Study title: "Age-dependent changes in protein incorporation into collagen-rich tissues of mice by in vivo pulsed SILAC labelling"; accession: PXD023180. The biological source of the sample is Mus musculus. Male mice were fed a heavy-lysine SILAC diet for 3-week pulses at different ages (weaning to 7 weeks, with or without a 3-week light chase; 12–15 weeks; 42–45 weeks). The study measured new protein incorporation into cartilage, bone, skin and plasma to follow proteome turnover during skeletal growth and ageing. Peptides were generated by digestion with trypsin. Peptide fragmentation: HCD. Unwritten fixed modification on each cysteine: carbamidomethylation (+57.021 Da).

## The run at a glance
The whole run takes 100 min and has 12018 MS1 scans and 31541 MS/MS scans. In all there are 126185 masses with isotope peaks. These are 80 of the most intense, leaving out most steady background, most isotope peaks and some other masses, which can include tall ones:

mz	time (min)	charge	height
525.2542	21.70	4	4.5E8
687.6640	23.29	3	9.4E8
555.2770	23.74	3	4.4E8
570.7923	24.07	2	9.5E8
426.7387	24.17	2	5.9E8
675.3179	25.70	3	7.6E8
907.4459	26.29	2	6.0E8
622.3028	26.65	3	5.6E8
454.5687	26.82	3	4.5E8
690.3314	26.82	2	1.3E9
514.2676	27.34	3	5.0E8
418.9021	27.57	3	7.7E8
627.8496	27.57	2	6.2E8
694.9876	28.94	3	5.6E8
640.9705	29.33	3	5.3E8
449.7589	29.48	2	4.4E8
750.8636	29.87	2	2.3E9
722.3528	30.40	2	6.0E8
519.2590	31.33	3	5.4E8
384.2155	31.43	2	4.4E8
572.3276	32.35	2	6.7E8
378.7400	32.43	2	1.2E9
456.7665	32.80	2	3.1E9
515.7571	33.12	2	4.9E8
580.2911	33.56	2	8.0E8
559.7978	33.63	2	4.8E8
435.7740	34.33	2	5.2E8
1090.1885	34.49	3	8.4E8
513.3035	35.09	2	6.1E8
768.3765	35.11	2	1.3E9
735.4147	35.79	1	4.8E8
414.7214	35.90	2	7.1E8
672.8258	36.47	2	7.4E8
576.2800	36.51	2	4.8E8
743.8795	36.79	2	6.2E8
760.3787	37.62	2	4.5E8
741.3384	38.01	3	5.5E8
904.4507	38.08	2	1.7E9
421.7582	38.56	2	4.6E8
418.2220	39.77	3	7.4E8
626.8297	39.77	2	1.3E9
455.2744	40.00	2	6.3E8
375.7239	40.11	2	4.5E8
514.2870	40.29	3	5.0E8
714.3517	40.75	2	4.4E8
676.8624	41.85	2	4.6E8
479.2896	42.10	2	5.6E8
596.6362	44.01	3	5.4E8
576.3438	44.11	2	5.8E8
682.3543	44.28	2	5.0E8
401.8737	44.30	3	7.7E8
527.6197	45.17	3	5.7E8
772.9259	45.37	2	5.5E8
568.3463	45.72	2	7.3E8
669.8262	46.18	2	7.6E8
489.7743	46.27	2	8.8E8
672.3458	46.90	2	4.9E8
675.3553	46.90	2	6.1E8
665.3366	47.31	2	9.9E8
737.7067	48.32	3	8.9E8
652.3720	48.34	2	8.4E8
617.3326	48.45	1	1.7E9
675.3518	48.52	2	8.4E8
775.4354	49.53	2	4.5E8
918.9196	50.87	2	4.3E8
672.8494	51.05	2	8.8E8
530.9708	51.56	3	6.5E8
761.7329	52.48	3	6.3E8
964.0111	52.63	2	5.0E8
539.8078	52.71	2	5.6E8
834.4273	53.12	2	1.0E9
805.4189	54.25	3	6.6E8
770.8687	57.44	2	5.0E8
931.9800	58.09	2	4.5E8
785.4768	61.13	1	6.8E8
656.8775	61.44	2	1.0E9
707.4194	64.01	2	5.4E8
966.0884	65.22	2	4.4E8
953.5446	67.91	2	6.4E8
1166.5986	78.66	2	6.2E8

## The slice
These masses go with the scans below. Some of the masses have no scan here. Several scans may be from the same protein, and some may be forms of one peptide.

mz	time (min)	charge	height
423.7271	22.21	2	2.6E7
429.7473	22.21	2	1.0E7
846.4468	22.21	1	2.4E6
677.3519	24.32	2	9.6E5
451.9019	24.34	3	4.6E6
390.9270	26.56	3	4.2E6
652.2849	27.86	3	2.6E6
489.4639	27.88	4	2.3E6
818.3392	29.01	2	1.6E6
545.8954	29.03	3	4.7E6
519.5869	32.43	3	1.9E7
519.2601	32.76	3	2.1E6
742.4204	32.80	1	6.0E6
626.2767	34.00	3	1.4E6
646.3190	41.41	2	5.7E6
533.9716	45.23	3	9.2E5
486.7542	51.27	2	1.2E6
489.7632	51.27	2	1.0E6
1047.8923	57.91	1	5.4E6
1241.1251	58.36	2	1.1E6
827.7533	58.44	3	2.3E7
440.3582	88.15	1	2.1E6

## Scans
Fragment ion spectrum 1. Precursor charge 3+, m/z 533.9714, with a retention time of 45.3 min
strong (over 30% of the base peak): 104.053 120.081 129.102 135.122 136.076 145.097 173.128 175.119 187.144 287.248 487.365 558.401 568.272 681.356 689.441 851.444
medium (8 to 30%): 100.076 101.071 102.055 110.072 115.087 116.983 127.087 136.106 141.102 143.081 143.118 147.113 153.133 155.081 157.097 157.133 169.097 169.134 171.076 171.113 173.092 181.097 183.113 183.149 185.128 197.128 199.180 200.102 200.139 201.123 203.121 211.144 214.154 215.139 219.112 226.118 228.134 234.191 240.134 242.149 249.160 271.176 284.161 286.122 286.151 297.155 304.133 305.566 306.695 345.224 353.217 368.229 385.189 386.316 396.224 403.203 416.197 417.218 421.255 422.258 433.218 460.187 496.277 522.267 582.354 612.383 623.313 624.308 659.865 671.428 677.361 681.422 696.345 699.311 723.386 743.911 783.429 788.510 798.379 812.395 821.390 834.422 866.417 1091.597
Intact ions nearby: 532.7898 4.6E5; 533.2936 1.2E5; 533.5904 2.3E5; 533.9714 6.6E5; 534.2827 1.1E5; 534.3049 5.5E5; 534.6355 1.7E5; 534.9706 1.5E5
First choice: LPAAGVGDMVMATVK(+6)K(+6)
Conf.: confident
Assigned peaks: [(104.053, "imm M"), (135.122, "y1-H2O"), (136.106, "y1-NH3"), (153.133, "y1"), (183.149, "a2"), (200.102, "internal AAG"), (211.144, "b2"), (228.134, "internal AGV"), (240.134, "internal PAA"), (286.122, "internal MAT-H2O"), (287.248, "y2"), (297.155, "internal PAAG"), (304.133, "internal MAT"), (345.224, "y6^2+"), (353.217, "b4"), (386.316, "y3"), (396.224, "internal PAAGV"), (403.203, "internal VMAT"), (487.365, "y4"), (496.277, "y15^3+"), (558.401, "y5"), (659.865, "y13^2+"), (671.428, "y6-H2O"), (681.356, "b8"), (689.441, "y6"), (743.911, "y15^2+"), (788.510, "y7"), (812.395, "b9"), (1091.597, "y10")]

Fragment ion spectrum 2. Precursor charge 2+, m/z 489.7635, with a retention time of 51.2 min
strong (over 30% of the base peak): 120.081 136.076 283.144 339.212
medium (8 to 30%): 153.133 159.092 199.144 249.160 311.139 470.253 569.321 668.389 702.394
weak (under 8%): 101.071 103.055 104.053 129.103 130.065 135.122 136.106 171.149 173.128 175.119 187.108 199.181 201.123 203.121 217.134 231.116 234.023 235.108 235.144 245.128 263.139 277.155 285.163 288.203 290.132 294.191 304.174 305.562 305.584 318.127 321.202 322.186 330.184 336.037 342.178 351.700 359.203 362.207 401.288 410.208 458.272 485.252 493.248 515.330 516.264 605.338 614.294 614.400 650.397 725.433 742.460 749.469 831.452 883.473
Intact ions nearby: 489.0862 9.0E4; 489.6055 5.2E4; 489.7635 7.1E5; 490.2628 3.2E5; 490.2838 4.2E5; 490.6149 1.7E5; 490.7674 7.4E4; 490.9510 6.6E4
First choice: FYVVMWK(+6)
Conf.: confident
Assigned peaks: [(104.053, "imm M"), (120.081, "imm F"), (135.122, "y1-H2O"), (136.076, "imm Y"), (136.106, "y1-NH3"), (153.133, "y1"), (159.092, "imm W"), (171.149, "internal VV-CO"), (199.144, "internal VV"), (203.121, "internal VM-CO"), (231.116, "internal VM"), (235.144, "internal YV-CO"), (263.139, "internal YV"), (283.144, "a2"), (285.163, "y4^2+"), (290.132, "internal MW-CO"), (311.139, "b2"), (318.127, "internal MW"), (321.202, "y2-H2O"), (322.186, "y2-NH3"), (330.184, "internal VVM"), (339.212, "y2"), (362.207, "internal YVV"), (410.208, "b3"), (470.253, "y3"), (493.248, "internal YVVM"), (516.264, "internal VVMW"), (569.321, "y4"), (668.389, "y5"), (831.452, "y6")]

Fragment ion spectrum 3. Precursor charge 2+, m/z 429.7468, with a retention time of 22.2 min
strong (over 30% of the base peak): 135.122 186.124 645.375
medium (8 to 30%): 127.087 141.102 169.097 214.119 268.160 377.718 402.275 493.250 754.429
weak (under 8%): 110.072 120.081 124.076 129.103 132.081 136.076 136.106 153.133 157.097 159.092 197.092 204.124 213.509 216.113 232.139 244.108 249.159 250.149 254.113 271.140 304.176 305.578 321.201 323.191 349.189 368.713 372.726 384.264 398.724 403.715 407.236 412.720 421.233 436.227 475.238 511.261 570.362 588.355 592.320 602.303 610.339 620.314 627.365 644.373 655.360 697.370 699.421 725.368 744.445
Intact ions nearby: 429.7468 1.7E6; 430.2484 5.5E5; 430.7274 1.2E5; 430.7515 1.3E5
First choice: NVGWK(+6)DK(+6)
Conf.: confident
Assigned peaks: [(129.103, "internal VG-CO"), (135.122, "y1-H2O"), (136.106, "y1-NH3"), (153.133, "y1"), (157.097, "internal VG"), (159.092, "imm W"), (186.124, "a2"), (197.092, "b2-NH3"), (214.119, "b2"), (216.113, "internal GW-CO"), (244.108, "internal GW"), (250.149, "y2-H2O"), (254.113, "b3-NH3"), (268.160, "y2"), (271.140, "b3"), (321.201, "internal WK(+6)"), (323.191, "y5^2+"), (372.726, "y6^2+"), (384.264, "y3-H2O"), (402.275, "y3"), (421.233, "prec-NH3^2+"), (436.227, "internal WK(+6)D"), (493.250, "internal GWK(+6)D"), (588.355, "y4"), (627.365, "y5-H2O"), (645.375, "y5"), (744.445, "y6")]

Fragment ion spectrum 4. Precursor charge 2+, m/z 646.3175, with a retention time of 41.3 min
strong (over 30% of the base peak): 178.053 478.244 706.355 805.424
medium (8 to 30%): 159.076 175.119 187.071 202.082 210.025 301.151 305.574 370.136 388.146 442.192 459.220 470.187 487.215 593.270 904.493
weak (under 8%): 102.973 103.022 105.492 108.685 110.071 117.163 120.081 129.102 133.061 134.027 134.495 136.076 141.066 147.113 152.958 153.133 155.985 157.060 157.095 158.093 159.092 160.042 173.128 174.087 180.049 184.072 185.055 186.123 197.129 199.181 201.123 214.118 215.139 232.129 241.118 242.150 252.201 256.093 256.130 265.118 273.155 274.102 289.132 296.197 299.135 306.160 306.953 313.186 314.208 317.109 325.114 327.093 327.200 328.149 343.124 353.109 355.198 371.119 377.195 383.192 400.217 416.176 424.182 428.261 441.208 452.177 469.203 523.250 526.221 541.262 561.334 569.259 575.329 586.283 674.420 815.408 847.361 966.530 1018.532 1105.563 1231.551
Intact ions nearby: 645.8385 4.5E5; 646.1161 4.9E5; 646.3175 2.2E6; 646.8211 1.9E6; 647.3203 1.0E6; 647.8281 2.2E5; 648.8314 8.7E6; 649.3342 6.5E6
First choice: ADSNVVLDTAMR
Conf.: confident
Assigned peaks: [(158.093, "y1-NH3"), (159.076, "a2"), (174.087, "internal SN-CO"), (175.119, "y1"), (184.072, "internal SN-H2O"), (186.123, "internal NV-CO"), (187.071, "b2"), (202.082, "internal SN"), (214.118, "internal NV"), (256.093, "b3-H2O"), (274.102, "b3"), (289.132, "y2-NH3"), (301.151, "internal SNV"), (306.160, "y2"), (313.186, "internal NVV"), (317.109, "internal DSN"), (370.136, "b4-H2O"), (371.119, "b4-NH3"), (377.195, "y3"), (388.146, "b4"), (400.217, "internal SNVV"), (416.176, "internal DSNV"), (459.220, "a5"), (469.203, "b5-H2O"), (470.187, "b5-NH3"), (478.244, "y4"), (487.215, "b5"), (569.259, "b6-NH3"), (586.283, "b6"), (593.270, "y5"), (706.355, "y6"), (805.424, "y7"), (904.493, "y8"), (1018.532, "y9"), (1105.563, "y10")]

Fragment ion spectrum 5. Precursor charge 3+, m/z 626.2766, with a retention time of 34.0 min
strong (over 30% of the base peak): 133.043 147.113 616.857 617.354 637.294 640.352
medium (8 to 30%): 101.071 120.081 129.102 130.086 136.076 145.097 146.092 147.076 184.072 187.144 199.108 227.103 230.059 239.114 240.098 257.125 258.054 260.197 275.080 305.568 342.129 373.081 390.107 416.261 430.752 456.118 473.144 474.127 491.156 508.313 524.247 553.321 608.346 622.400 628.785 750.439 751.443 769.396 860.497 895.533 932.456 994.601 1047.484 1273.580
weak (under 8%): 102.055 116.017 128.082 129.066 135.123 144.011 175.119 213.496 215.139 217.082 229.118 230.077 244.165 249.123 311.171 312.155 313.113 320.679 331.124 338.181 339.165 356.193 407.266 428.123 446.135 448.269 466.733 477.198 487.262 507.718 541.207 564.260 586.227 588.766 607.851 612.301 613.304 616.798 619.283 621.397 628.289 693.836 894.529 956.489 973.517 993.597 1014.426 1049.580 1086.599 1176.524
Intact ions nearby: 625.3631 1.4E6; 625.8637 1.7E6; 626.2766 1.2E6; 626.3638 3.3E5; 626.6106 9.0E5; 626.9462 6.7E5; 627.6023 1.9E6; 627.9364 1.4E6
First choice: CNDTIPEDYESHRLQ
Conf.: confident
Assigned peaks: [(101.071, "imm Q"), (102.055, "imm E"), (129.066, "y1-H2O"), (133.043, "a1"), (136.076, "imm Y"), (147.076, "y1"), (258.054, "b2-NH3"), (275.080, "b2"), (313.113, "internal NDT-H2O"), (320.679, "y5^2+"), (331.124, "internal NDT"), (342.129, "internal PED"), (373.081, "b3-NH3"), (390.107, "b3"), (416.261, "y3"), (466.733, "y7^2+"), (473.144, "b4-H2O"), (474.127, "b4-NH3"), (491.156, "b4"), (524.247, "y8^2+"), (553.321, "y4"), (586.227, "b5-H2O"), (588.766, "y9^2+"), (628.289, "y10-H2O^2+"), (628.785, "y10-NH3^2+"), (637.294, "y10^2+"), (640.352, "y5"), (693.836, "y11^2+"), (769.396, "y6"), (932.456, "y7"), (1047.484, "y8"), (1176.524, "y9"), (1273.580, "y10")]

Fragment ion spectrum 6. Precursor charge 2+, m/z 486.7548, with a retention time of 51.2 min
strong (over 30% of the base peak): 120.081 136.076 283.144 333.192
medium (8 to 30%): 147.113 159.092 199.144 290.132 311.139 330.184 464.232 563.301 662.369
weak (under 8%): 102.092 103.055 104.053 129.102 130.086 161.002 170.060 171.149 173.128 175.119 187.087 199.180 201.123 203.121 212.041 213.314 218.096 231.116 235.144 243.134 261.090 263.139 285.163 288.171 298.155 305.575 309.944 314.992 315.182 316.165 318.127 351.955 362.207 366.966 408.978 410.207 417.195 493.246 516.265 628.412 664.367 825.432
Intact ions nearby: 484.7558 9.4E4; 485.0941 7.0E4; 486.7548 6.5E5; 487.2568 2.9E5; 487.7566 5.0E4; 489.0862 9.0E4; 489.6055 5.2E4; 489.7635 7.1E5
Compared with scan 2, the neutral mass is about 6.02 Da lighter. The peaks in common include scan 2's b2 and b3. Shifted by that mass: scan 2's y1 to 147.113, y2 to 333.192, y3 to 464.232, y4 to 563.301, y5 to 662.369.
First choice: FYVVMWK
Conf.: confident
Assigned peaks: [(104.053, "imm M"), (120.081, "imm F"), (129.102, "y1-H2O"), (130.086, "y1-NH3"), (136.076, "imm Y"), (147.113, "y1"), (159.092, "imm W"), (171.149, "internal VV-CO"), (199.144, "internal VV"), (203.121, "internal VM-CO"), (231.116, "internal VM"), (235.144, "internal YV-CO"), (263.139, "internal YV"), (283.144, "a2"), (290.132, "internal MW-CO"), (311.139, "b2"), (315.182, "y2-H2O"), (316.165, "y2-NH3"), (318.127, "internal MW"), (330.184, "internal VVM"), (333.192, "y2"), (362.207, "internal YVV"), (410.207, "b3"), (417.195, "internal VMW"), (464.232, "y3"), (493.246, "internal YVVM"), (516.265, "internal VVMW"), (563.301, "y4"), (662.369, "y5"), (825.432, "y6")]

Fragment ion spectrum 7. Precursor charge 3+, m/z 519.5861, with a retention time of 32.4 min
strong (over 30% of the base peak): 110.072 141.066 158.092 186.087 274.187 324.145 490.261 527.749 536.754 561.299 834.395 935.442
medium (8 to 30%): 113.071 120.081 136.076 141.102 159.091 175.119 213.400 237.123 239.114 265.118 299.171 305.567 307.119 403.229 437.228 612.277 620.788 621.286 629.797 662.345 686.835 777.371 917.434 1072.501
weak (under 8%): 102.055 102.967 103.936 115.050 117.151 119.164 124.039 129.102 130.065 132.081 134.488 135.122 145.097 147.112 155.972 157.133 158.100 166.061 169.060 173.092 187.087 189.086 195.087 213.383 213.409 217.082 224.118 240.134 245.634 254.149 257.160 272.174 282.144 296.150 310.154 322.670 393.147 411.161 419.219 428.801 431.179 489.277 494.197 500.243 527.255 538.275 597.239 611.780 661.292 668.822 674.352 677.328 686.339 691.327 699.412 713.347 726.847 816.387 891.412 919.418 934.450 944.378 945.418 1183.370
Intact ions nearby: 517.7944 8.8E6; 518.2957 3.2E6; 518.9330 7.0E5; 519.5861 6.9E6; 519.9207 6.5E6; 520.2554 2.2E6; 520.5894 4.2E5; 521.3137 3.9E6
First choice: NALWHTGDTASQ(deam)VR
Conf.: confident
Assigned peaks: [(110.072, "imm H"), (145.097, "internal TA-CO"), (158.092, "a2"), (159.091, "imm W"), (169.060, "b2-NH3"), (173.092, "internal TA"), (175.119, "y1"), (186.087, "b2"), (187.087, "b2 iso1"), (189.086, "internal DT-CO"), (217.082, "internal DT"), (237.123, "y4-NH3^2+"), (239.114, "internal HT"), (245.634, "y4^2+"), (257.160, "y2-NH3"), (274.187, "y2"), (282.144, "b3-NH3"), (296.150, "internal WH-CO"), (299.171, "b3"), (322.670, "y6-H2O^2+"), (324.145, "internal WH"), (403.229, "y3"), (411.161, "internal HTGD"), (437.228, "internal LWH"), (490.261, "y4"), (527.749, "y10-H2O^2+"), (536.754, "y10^2+"), (538.275, "internal LWHT"), (561.299, "y5"), (620.788, "y11-H2O^2+"), (621.286, "y11-NH3^2+"), (629.797, "y11^2+"), (662.345, "y6"), (677.328, "y12-H2O^2+"), (686.339, "y12^2+"), (686.835, "y12^2+ iso1"), (713.347, "y13-NH3^2+"), (777.371, "y7"), (816.387, "y8-H2O"), (834.395, "y8"), (917.434, "y9-H2O"), (935.442, "y9"), (1072.501, "y10")]

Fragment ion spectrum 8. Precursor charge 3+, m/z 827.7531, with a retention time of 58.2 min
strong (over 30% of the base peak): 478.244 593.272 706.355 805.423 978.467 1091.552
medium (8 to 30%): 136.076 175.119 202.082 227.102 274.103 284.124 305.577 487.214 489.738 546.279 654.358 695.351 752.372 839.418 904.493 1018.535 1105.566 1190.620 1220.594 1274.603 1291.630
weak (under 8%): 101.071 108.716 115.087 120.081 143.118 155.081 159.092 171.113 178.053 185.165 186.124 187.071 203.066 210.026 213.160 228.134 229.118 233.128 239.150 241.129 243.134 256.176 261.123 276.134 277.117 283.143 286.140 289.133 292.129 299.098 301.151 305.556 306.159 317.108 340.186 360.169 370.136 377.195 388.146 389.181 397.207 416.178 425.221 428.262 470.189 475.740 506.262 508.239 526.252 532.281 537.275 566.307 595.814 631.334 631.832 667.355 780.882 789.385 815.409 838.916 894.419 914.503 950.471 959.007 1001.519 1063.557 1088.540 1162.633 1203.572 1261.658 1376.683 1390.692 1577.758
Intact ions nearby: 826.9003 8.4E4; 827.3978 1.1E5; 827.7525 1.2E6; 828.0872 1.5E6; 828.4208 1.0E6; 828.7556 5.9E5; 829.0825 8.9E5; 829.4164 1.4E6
Relative to scan 4, this peptide measures about 1189.62 Da heavier. Recurring here: scan 4's y3, y4, y5, y6, y7, y8, y9 and y10. Moved by the same mass: scan 4's b2 to 1376.683 (b12 here), b4 to 1577.758 (b14 here).
First choice: VRFYEGPELVADSNVVLDTAMR
Conf.: confident
Assigned peaks: [(120.081, "b2-NH3^2+"), (136.076, "imm Y"), (143.118, "internal VA-CO"), (155.081, "internal GP"), (171.113, "internal VA"), (175.119, "y1"), (185.165, "internal LV-CO"), (187.071, "internal EG"), (202.082, "internal SN"), (203.066, "internal DS"), (213.160, "internal LV"), (227.102, "internal PE"), (229.118, "internal LD"), (239.150, "b2-NH3"), (243.134, "internal EL"), (256.176, "b2"), (274.103, "internal ADS"), (283.143, "internal SNV-H2O"), (284.124, "internal EGP"), (286.140, "internal VAD"), (289.133, "y2-NH3"), (299.098, "internal DSN-H2O"), (301.151, "internal SNV"), (306.159, "y2"), (317.108, "internal DSN"), (340.186, "internal PEL"), (360.169, "y3-NH3"), (377.195, "y3"), (388.146, "internal ADSN"), (397.207, "internal GPEL"), (416.178, "internal DSNV"), (425.221, "b7^2+"), (478.244, "y4"), (489.738, "b8^2+"), (537.275, "b9-H2O^2+"), (546.279, "b9^2+"), (566.307, "b4"), (593.272, "y5"), (595.814, "b10^2+"), (631.334, "b11^2+"), (631.832, "b11^2+ iso1"), (667.355, "a5"), (695.351, "b5"), (706.355, "y6"), (752.372, "b6"), (789.385, "b14^2+"), (805.423, "y7"), (838.916, "b15^2+"), (839.418, "b15^2+ iso1"), (904.493, "y8"), (950.471, "a8"), (978.467, "b8"), (1018.535, "y9"), (1063.557, "a9"), (1088.540, "b20^2+"), (1091.552, "b9"), (1105.566, "y10"), (1162.633, "a10"), (1190.620, "b10"), (1203.572, "y11-NH3"), (1220.594, "y11"), (1261.658, "b11"), (1274.603, "y12-NH3"), (1291.630, "y12"), (1376.683, "b12"), (1390.692, "y13"), (1577.758, "b14")]

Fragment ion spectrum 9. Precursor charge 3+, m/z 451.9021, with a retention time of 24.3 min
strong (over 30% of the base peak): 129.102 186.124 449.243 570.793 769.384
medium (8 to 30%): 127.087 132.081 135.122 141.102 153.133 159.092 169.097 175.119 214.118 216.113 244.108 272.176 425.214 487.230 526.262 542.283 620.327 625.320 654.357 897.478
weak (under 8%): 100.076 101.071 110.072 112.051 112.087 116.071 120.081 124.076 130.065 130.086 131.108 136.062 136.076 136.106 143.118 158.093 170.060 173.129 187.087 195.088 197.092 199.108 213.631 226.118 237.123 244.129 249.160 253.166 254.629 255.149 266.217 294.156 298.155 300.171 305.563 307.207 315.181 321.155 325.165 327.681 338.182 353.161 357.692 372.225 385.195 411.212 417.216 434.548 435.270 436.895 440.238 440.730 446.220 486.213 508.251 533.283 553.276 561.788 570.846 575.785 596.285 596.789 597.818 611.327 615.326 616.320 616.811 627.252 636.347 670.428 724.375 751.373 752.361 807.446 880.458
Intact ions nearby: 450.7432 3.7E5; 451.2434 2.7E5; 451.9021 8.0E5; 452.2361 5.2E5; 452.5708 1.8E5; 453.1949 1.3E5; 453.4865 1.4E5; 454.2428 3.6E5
Compared with scan 3, this peptide measures about 495.21 Da heavier. Shared peaks include that scan's b2. Moved by the same mass, divided by the ion's charge: that scan's y3 to 897.478 (y7 here), y5^2+ to 570.793 (y9^2+ here), y6^2+ to 620.327 (y10^2+ here).
First choice: NVGWKDKTSYR
Conf.: confident
Assigned peaks: [(112.087, "imm R-NH3"), (136.076, "imm Y"), (158.093, "y1-NH3"), (159.092, "imm W"), (175.119, "y1"), (186.124, "a2"), (197.092, "b2-NH3"), (214.118, "b2"), (216.113, "internal GW-CO"), (244.108, "internal GW"), (244.129, "internal KD"), (254.629, "y4-H2O^2+"), (315.181, "internal WK"), (321.155, "y2-NH3"), (327.681, "y5^2+"), (338.182, "y2"), (372.225, "internal KDK"), (385.195, "y6^2+"), (425.214, "y3"), (440.238, "y7-H2O^2+"), (440.730, "y7-NH3^2+"), (449.243, "y7^2+"), (487.230, "internal GWKD"), (508.251, "y4-H2O"), (526.262, "y4"), (533.283, "y8-H2O^2+"), (542.283, "y8^2+"), (561.788, "y9-H2O^2+"), (570.793, "y9^2+"), (611.327, "y10-H2O^2+"), (620.327, "y10^2+"), (636.347, "y5-H2O"), (654.357, "y5"), (751.373, "y6-H2O"), (752.361, "y6-NH3"), (769.384, "y6"), (880.458, "y7-NH3"), (897.478, "y7")]

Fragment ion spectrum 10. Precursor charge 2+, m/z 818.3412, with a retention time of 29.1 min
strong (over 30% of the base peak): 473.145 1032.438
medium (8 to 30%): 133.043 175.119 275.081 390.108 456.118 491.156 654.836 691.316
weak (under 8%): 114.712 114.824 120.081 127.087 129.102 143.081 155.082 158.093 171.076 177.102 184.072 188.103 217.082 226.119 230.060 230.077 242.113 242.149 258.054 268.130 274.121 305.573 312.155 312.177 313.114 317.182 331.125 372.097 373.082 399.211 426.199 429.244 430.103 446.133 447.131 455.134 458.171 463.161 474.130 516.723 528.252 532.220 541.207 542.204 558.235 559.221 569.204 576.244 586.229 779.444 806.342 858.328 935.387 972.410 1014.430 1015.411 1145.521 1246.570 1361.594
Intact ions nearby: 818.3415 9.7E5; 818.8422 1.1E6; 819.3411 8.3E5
Relative to scan 5, the neutral mass is about 241.14 Da lighter. Recurring here: that scan's b2, b3 and b4. Moved by the same mass: scan 5's y3 to 175.119 (y1 here), y4 to 312.177 (y2 here), y5 to 399.211 (y3 here), y6 to 528.252 (y4 here), y7 to 691.316 (y5 here).
First choice: CNDTIPEDYESHR
Conf.: confident
Assigned peaks: [(133.043, "a1"), (158.093, "y1-NH3"), (175.119, "y1"), (217.082, "internal DT"), (230.077, "internal ND"), (258.054, "b2-NH3"), (275.081, "b2"), (312.177, "y2"), (313.114, "internal NDT-H2O"), (331.125, "internal NDT"), (372.097, "b3-H2O"), (373.082, "b3-NH3"), (390.108, "b3"), (399.211, "y3"), (463.161, "a4"), (473.145, "b4-H2O"), (474.130, "b4-NH3"), (491.156, "b4"), (516.723, "y8^2+"), (528.252, "y4"), (586.229, "b5-H2O"), (691.316, "y5"), (806.342, "y6"), (935.387, "y7"), (1014.430, "y8-H2O"), (1015.411, "y8-NH3"), (1032.438, "y8"), (1145.521, "y9"), (1246.570, "y10"), (1361.594, "y11")]

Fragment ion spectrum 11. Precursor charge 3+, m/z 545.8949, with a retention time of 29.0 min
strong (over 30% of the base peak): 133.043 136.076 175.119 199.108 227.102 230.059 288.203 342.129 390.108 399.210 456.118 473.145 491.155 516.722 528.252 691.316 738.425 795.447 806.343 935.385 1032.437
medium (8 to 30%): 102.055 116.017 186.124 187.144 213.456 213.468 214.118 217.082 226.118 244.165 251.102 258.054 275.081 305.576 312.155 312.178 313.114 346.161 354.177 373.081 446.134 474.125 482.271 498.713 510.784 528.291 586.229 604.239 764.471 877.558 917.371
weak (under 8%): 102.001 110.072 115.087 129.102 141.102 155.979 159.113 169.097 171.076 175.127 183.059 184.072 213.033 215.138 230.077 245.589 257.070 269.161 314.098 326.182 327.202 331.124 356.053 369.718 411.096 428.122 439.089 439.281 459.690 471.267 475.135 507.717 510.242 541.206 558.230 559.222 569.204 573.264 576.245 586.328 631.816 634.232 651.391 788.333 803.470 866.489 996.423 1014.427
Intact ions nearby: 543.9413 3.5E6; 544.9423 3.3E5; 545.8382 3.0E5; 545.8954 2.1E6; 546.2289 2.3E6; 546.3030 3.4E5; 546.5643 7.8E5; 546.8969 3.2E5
Same neutral mass as scan 10, at another charge and at about the same time. Shared peaks include scan 10's y2, y3, y4, y5, y6, y7, y8 and y8^2+.
First choice: CNDTIPEDYESHR
Conf.: confident
Assigned peaks: [(102.055, "imm E"), (110.072, "imm H"), (133.043, "a1"), (136.076, "imm Y"), (175.119, "y1"), (187.144, "internal TI-CO"), (199.108, "internal PE-CO"), (215.138, "internal TI"), (217.082, "internal DT"), (227.102, "internal PE"), (230.077, "internal ND"), (257.070, "b2-H2O"), (258.054, "b2-NH3"), (275.081, "b2"), (312.178, "y2"), (313.114, "internal NDT-H2O"), (331.124, "internal NDT"), (342.129, "internal PED"), (346.161, "y5^2+"), (373.081, "b3-NH3"), (390.108, "b3"), (399.210, "y3"), (473.145, "b4-H2O"), (474.125, "b4-NH3"), (475.135, "b4-NH3 iso1"), (491.155, "b4"), (507.717, "y8-H2O^2+"), (510.242, "y4-H2O"), (516.722, "y8^2+"), (528.252, "y4"), (573.264, "y9^2+"), (576.245, "a5"), (586.229, "b5-H2O"), (604.239, "b5"), (634.232, "internal PEDYE"), (691.316, "y5"), (788.333, "y6-H2O"), (806.343, "y6"), (917.371, "y7-H2O"), (935.385, "y7"), (1014.427, "y8-H2O"), (1032.437, "y8")]

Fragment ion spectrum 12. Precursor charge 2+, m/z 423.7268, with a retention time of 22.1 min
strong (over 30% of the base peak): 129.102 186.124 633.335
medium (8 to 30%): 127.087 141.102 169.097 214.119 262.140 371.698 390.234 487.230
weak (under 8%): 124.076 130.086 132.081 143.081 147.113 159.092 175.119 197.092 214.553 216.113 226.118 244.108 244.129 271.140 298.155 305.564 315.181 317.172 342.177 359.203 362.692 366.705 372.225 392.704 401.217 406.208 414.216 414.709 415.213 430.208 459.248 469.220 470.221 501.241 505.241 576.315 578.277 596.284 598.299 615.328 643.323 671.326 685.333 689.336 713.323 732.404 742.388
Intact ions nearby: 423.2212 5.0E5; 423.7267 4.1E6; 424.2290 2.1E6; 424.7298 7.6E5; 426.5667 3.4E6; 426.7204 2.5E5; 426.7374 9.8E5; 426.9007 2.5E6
Relative to scan 3, this peptide measures about 12.04 Da lighter. Shared peaks include scan 3's b2 and b3. Shifted by that mass, divided by the ion's charge: scan 3's y3 to 390.234, y4 to 576.315, y5 to 633.335, y5^2+ to 317.172, y6 to 732.404.
First choice: NVGWKDK
Conf.: confident
Assigned peaks: [(129.102, "y1-H2O"), (130.086, "y1-NH3"), (147.113, "y1"), (159.092, "imm W"), (186.124, "a2"), (197.092, "b2-NH3"), (214.119, "b2"), (216.113, "internal GW-CO"), (244.108, "internal GW"), (244.129, "y2-H2O"), (262.140, "y2"), (271.140, "b3"), (315.181, "internal WK"), (317.172, "y5^2+"), (366.705, "y6^2+"), (372.225, "y3-H2O"), (390.234, "y3"), (415.213, "prec-NH3^2+"), (430.208, "internal WKD"), (487.230, "internal GWKD"), (576.315, "y4"), (615.328, "y5-H2O"), (633.335, "y5"), (732.404, "y6")]

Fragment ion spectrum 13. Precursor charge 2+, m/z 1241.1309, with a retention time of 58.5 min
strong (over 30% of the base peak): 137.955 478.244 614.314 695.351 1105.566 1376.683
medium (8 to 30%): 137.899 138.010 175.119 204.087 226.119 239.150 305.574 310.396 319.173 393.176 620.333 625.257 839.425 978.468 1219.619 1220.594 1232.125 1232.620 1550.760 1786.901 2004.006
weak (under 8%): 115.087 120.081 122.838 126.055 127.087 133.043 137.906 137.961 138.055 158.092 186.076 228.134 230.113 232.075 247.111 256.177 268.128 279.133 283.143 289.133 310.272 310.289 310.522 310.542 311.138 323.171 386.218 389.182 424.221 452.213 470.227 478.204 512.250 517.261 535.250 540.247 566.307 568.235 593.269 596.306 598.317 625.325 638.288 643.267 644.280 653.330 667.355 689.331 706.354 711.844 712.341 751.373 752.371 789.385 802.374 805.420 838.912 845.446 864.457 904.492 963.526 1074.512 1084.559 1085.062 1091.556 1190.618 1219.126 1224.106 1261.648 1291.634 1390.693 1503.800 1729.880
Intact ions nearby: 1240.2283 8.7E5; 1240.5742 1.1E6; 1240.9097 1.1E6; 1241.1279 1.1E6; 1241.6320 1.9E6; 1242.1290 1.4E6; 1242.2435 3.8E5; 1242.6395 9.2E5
Same neutral mass as scan 8, at another charge and at about the same time. The peaks in common include that scan's y5, y6, y7, y8, y10, y11, y12 and y13.
First choice: VRFYEGPELVADSNVVLDTAMR
Conf.: confident
Assigned peaks: [(120.081, "imm F"), (158.092, "y1-NH3"), (175.119, "y1"), (239.150, "b2-NH3"), (256.177, "b2"), (283.143, "internal FY-CO"), (289.133, "y2-NH3"), (311.138, "internal FY"), (386.218, "b3-NH3"), (478.244, "y4"), (566.307, "b4"), (593.269, "y5"), (625.325, "internal PELVAD"), (667.355, "a5"), (689.331, "y6-NH3"), (695.351, "b5"), (706.354, "y6"), (752.371, "b6"), (789.385, "b14^2+"), (805.420, "y7"), (838.912, "b15^2+"), (904.492, "y8"), (978.468, "b8"), (1091.556, "b9"), (1105.566, "y10"), (1190.618, "b10"), (1220.594, "y11"), (1232.125, "prec-H2O^2+"), (1232.620, "prec-NH3^2+"), (1261.648, "b11"), (1291.634, "y12"), (1376.683, "b12"), (1390.693, "y13"), (1729.880, "y16"), (1786.901, "y17"), (2004.006, "b18")]

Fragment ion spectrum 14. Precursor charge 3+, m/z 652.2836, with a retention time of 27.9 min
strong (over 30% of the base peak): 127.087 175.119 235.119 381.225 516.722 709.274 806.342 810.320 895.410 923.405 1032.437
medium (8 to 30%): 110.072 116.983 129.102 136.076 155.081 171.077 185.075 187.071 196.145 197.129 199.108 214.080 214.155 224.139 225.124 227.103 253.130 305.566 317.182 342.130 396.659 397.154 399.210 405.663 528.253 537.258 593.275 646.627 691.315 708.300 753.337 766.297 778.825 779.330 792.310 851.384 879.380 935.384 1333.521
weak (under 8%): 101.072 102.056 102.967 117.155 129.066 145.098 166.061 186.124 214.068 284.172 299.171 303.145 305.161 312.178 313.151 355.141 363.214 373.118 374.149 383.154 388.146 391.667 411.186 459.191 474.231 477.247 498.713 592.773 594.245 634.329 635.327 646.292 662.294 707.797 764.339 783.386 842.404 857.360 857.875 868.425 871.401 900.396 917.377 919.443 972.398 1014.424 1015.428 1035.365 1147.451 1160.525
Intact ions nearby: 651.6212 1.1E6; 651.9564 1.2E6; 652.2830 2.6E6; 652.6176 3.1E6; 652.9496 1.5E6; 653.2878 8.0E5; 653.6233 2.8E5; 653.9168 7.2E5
Compared with scan 10, this peptide measures about 319.16 Da heavier. Recurring here: that scan's y2, y3, y4, y5, y6, y7, y8 and y8^2+. Shifted by that mass: scan 10's b2 to 594.245 (b4 here), b3 to 709.274 (b5 here), b4 to 810.320 (b6 here).
First choice: YRCNDTIPEDYESHR
Conf.: confident
Assigned peaks: [(102.056, "imm E"), (110.072, "imm H"), (136.076, "imm Y"), (175.119, "y1"), (199.108, "internal PE-CO"), (227.103, "internal PE"), (303.145, "b2-NH3"), (312.178, "y2"), (342.130, "internal PED"), (355.141, "b5^2+"), (396.659, "b6-H2O^2+"), (397.154, "b6-NH3^2+"), (399.210, "y3"), (405.663, "b6^2+"), (459.191, "y7-H2O^2+"), (516.722, "y8^2+"), (528.253, "y4"), (594.245, "b4"), (691.315, "y5"), (709.274, "b5"), (778.825, "b12^2+"), (779.330, "b12^2+ iso1"), (792.310, "b6-H2O"), (806.342, "y6"), (810.320, "b6"), (895.410, "a7"), (917.377, "y7-H2O"), (923.405, "b7"), (935.384, "y7"), (1014.424, "y8-H2O"), (1015.428, "y8-H2O iso1"), (1032.437, "y8")]

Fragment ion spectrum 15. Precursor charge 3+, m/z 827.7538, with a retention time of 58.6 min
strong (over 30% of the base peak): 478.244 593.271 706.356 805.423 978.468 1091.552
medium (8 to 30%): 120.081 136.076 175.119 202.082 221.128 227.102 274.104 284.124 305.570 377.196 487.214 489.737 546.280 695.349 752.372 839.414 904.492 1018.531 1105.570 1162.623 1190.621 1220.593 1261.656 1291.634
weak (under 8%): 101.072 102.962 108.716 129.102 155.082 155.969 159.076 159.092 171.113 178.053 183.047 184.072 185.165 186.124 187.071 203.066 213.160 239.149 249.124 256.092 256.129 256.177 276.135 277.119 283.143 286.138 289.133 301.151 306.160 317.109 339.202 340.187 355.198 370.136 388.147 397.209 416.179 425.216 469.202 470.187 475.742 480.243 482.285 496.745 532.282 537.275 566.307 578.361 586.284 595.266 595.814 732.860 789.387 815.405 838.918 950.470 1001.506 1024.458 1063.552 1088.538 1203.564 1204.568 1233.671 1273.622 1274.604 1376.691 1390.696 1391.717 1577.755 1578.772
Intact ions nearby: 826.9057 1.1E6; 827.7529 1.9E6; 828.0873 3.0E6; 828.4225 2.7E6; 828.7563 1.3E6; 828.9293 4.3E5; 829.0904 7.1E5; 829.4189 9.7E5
Same precursor as scan 8 and at about the same time. Shared peaks include that scan's y6, y7, y8, y9, y10, y11, y12 and y13.
First choice: VRFYEGPELVADSNVVLDTAMR
Conf.: confident
Assigned peaks: [(120.081, "b2-NH3^2+"), (136.076, "imm Y"), (155.082, "internal GP"), (159.076, "internal EG-CO"), (171.113, "internal VA"), (175.119, "y1"), (184.072, "internal SN-H2O"), (185.165, "internal LV-CO"), (187.071, "internal EG"), (202.082, "internal SN"), (203.066, "internal DS"), (213.160, "internal LV"), (227.102, "internal PE"), (239.149, "b2-NH3"), (256.092, "internal ADS-H2O"), (256.177, "b2"), (274.104, "internal ADS"), (283.143, "internal SNV-H2O"), (284.124, "internal EGP"), (286.138, "internal VAD"), (289.133, "y2-NH3"), (301.151, "internal SNV"), (306.160, "y2"), (317.109, "internal DSN"), (340.187, "internal PEL"), (377.196, "y3"), (388.147, "internal ADSN"), (397.209, "internal GPEL"), (416.179, "internal DSNV"), (425.216, "b7^2+"), (478.244, "y4"), (489.737, "b8^2+"), (537.275, "b9-H2O^2+"), (546.280, "b9^2+"), (566.307, "b4"), (593.271, "y5"), (595.814, "b10^2+"), (695.349, "b5"), (706.356, "y6"), (752.372, "b6"), (789.387, "b14^2+"), (805.423, "y7"), (838.918, "b15^2+"), (839.414, "b15^2+ iso1"), (904.492, "y8"), (950.470, "a8"), (978.468, "b8"), (1001.506, "y9-NH3"), (1018.531, "y9"), (1063.552, "a9"), (1091.552, "b9"), (1105.570, "y10"), (1162.623, "a10"), (1190.621, "b10"), (1203.564, "y11-NH3"), (1204.568, "y11-NH3 iso1"), (1220.593, "y11"), (1233.671, "a11"), (1261.656, "b11"), (1273.622, "y12-H2O"), (1274.604, "y12-NH3"), (1291.634, "y12"), (1376.691, "b12"), (1390.696, "y13"), (1391.717, "y13 iso1"), (1577.755, "b14"), (1578.772, "b14 iso1")]

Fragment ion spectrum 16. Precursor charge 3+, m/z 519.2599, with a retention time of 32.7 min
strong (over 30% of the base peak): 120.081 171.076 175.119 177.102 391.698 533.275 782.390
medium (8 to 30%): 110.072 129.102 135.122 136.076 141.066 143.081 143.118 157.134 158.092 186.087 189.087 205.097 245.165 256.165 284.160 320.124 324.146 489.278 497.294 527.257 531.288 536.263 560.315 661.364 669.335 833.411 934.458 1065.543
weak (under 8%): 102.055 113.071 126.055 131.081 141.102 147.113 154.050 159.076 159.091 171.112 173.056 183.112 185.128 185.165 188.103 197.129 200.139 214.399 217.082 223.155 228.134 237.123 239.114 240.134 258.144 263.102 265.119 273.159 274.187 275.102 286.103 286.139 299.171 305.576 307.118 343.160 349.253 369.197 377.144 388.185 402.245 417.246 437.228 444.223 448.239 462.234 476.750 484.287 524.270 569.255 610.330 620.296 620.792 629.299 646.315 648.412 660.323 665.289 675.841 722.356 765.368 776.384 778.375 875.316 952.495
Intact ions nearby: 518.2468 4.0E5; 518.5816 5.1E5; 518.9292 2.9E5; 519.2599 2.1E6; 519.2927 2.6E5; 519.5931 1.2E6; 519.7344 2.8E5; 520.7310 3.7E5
Compared with scan 7, the neutral mass is about 0.98 Da lighter. Shared peaks include that scan's b2, b3, y1 and y2. Moved by the same mass: scan 7's y3 to 402.245, y4 to 489.278, y5 to 560.315, y6 to 661.364, y7 to 776.384.
First choice: NALWHTGDTASQVR
Conf.: confident
Assigned peaks: [(110.072, "imm H"), (158.092, "a2"), (159.091, "imm W"), (175.119, "y1"), (186.087, "b2"), (274.187, "y2"), (299.171, "b3"), (402.245, "y3"), (489.278, "y4"), (527.257, "y10-H2O^2+"), (536.263, "y10^2+"), (560.315, "y5"), (569.255, "b11-NH3^2+"), (620.296, "y11-H2O^2+"), (620.792, "y11-NH3^2+"), (629.299, "y11^2+"), (661.364, "y6"), (776.384, "y7"), (778.375, "prec^2+"), (833.411, "y8"), (934.458, "y9")]

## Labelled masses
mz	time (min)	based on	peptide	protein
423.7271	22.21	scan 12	NVGWKDK	Comp (or a close relative)
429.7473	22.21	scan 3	NVGWK(+6)DK(+6)	Comp (or a close relative)
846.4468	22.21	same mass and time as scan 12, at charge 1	NVGWKDK	Comp (or a close relative)
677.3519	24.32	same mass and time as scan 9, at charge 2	NVGWKDKTSYR	Comp
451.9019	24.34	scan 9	NVGWKDKTSYR	Comp
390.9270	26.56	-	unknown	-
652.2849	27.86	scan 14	YRCNDTIPEDYESHR	Comp
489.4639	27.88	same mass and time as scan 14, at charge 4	YRCNDTIPEDYESHR	Comp
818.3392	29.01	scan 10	CNDTIPEDYESHR	Comp
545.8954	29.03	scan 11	CNDTIPEDYESHR	Comp
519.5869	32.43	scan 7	NALWHTGDTASQ(deam)VR	Comp
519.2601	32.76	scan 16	NALWHTGDTASQVR	Comp
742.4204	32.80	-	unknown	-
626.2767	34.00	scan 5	CNDTIPEDYESHRLQ	Comp
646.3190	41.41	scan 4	ADSNVVLDTAMR	Comp
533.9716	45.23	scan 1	LPAAGVGDMVMATVK(+6)K(+6)	Rpl23
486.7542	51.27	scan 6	FYVVMWK	Comp (or a close relative)
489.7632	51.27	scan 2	FYVVMWK(+6)	Comp (or a close relative)
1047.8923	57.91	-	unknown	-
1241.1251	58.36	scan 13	VRFYEGPELVADSNVVLDTAMR	Comp
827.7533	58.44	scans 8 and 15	VRFYEGPELVADSNVVLDTAMR	Comp
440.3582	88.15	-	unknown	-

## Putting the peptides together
- Scans 2, 3, 4, 5, 6, 7, 8, 9, 10, 11, 12, 13, 14, 15 and 16: 9 peptides of Cartilage oligomeric matrix protein (Comp, Q9R0G6). These scans cover residues 607-613, 650-663, 671-681, 695-716 and 737-753 of its 755 residues. 2 of the peptides could also come from a close relative.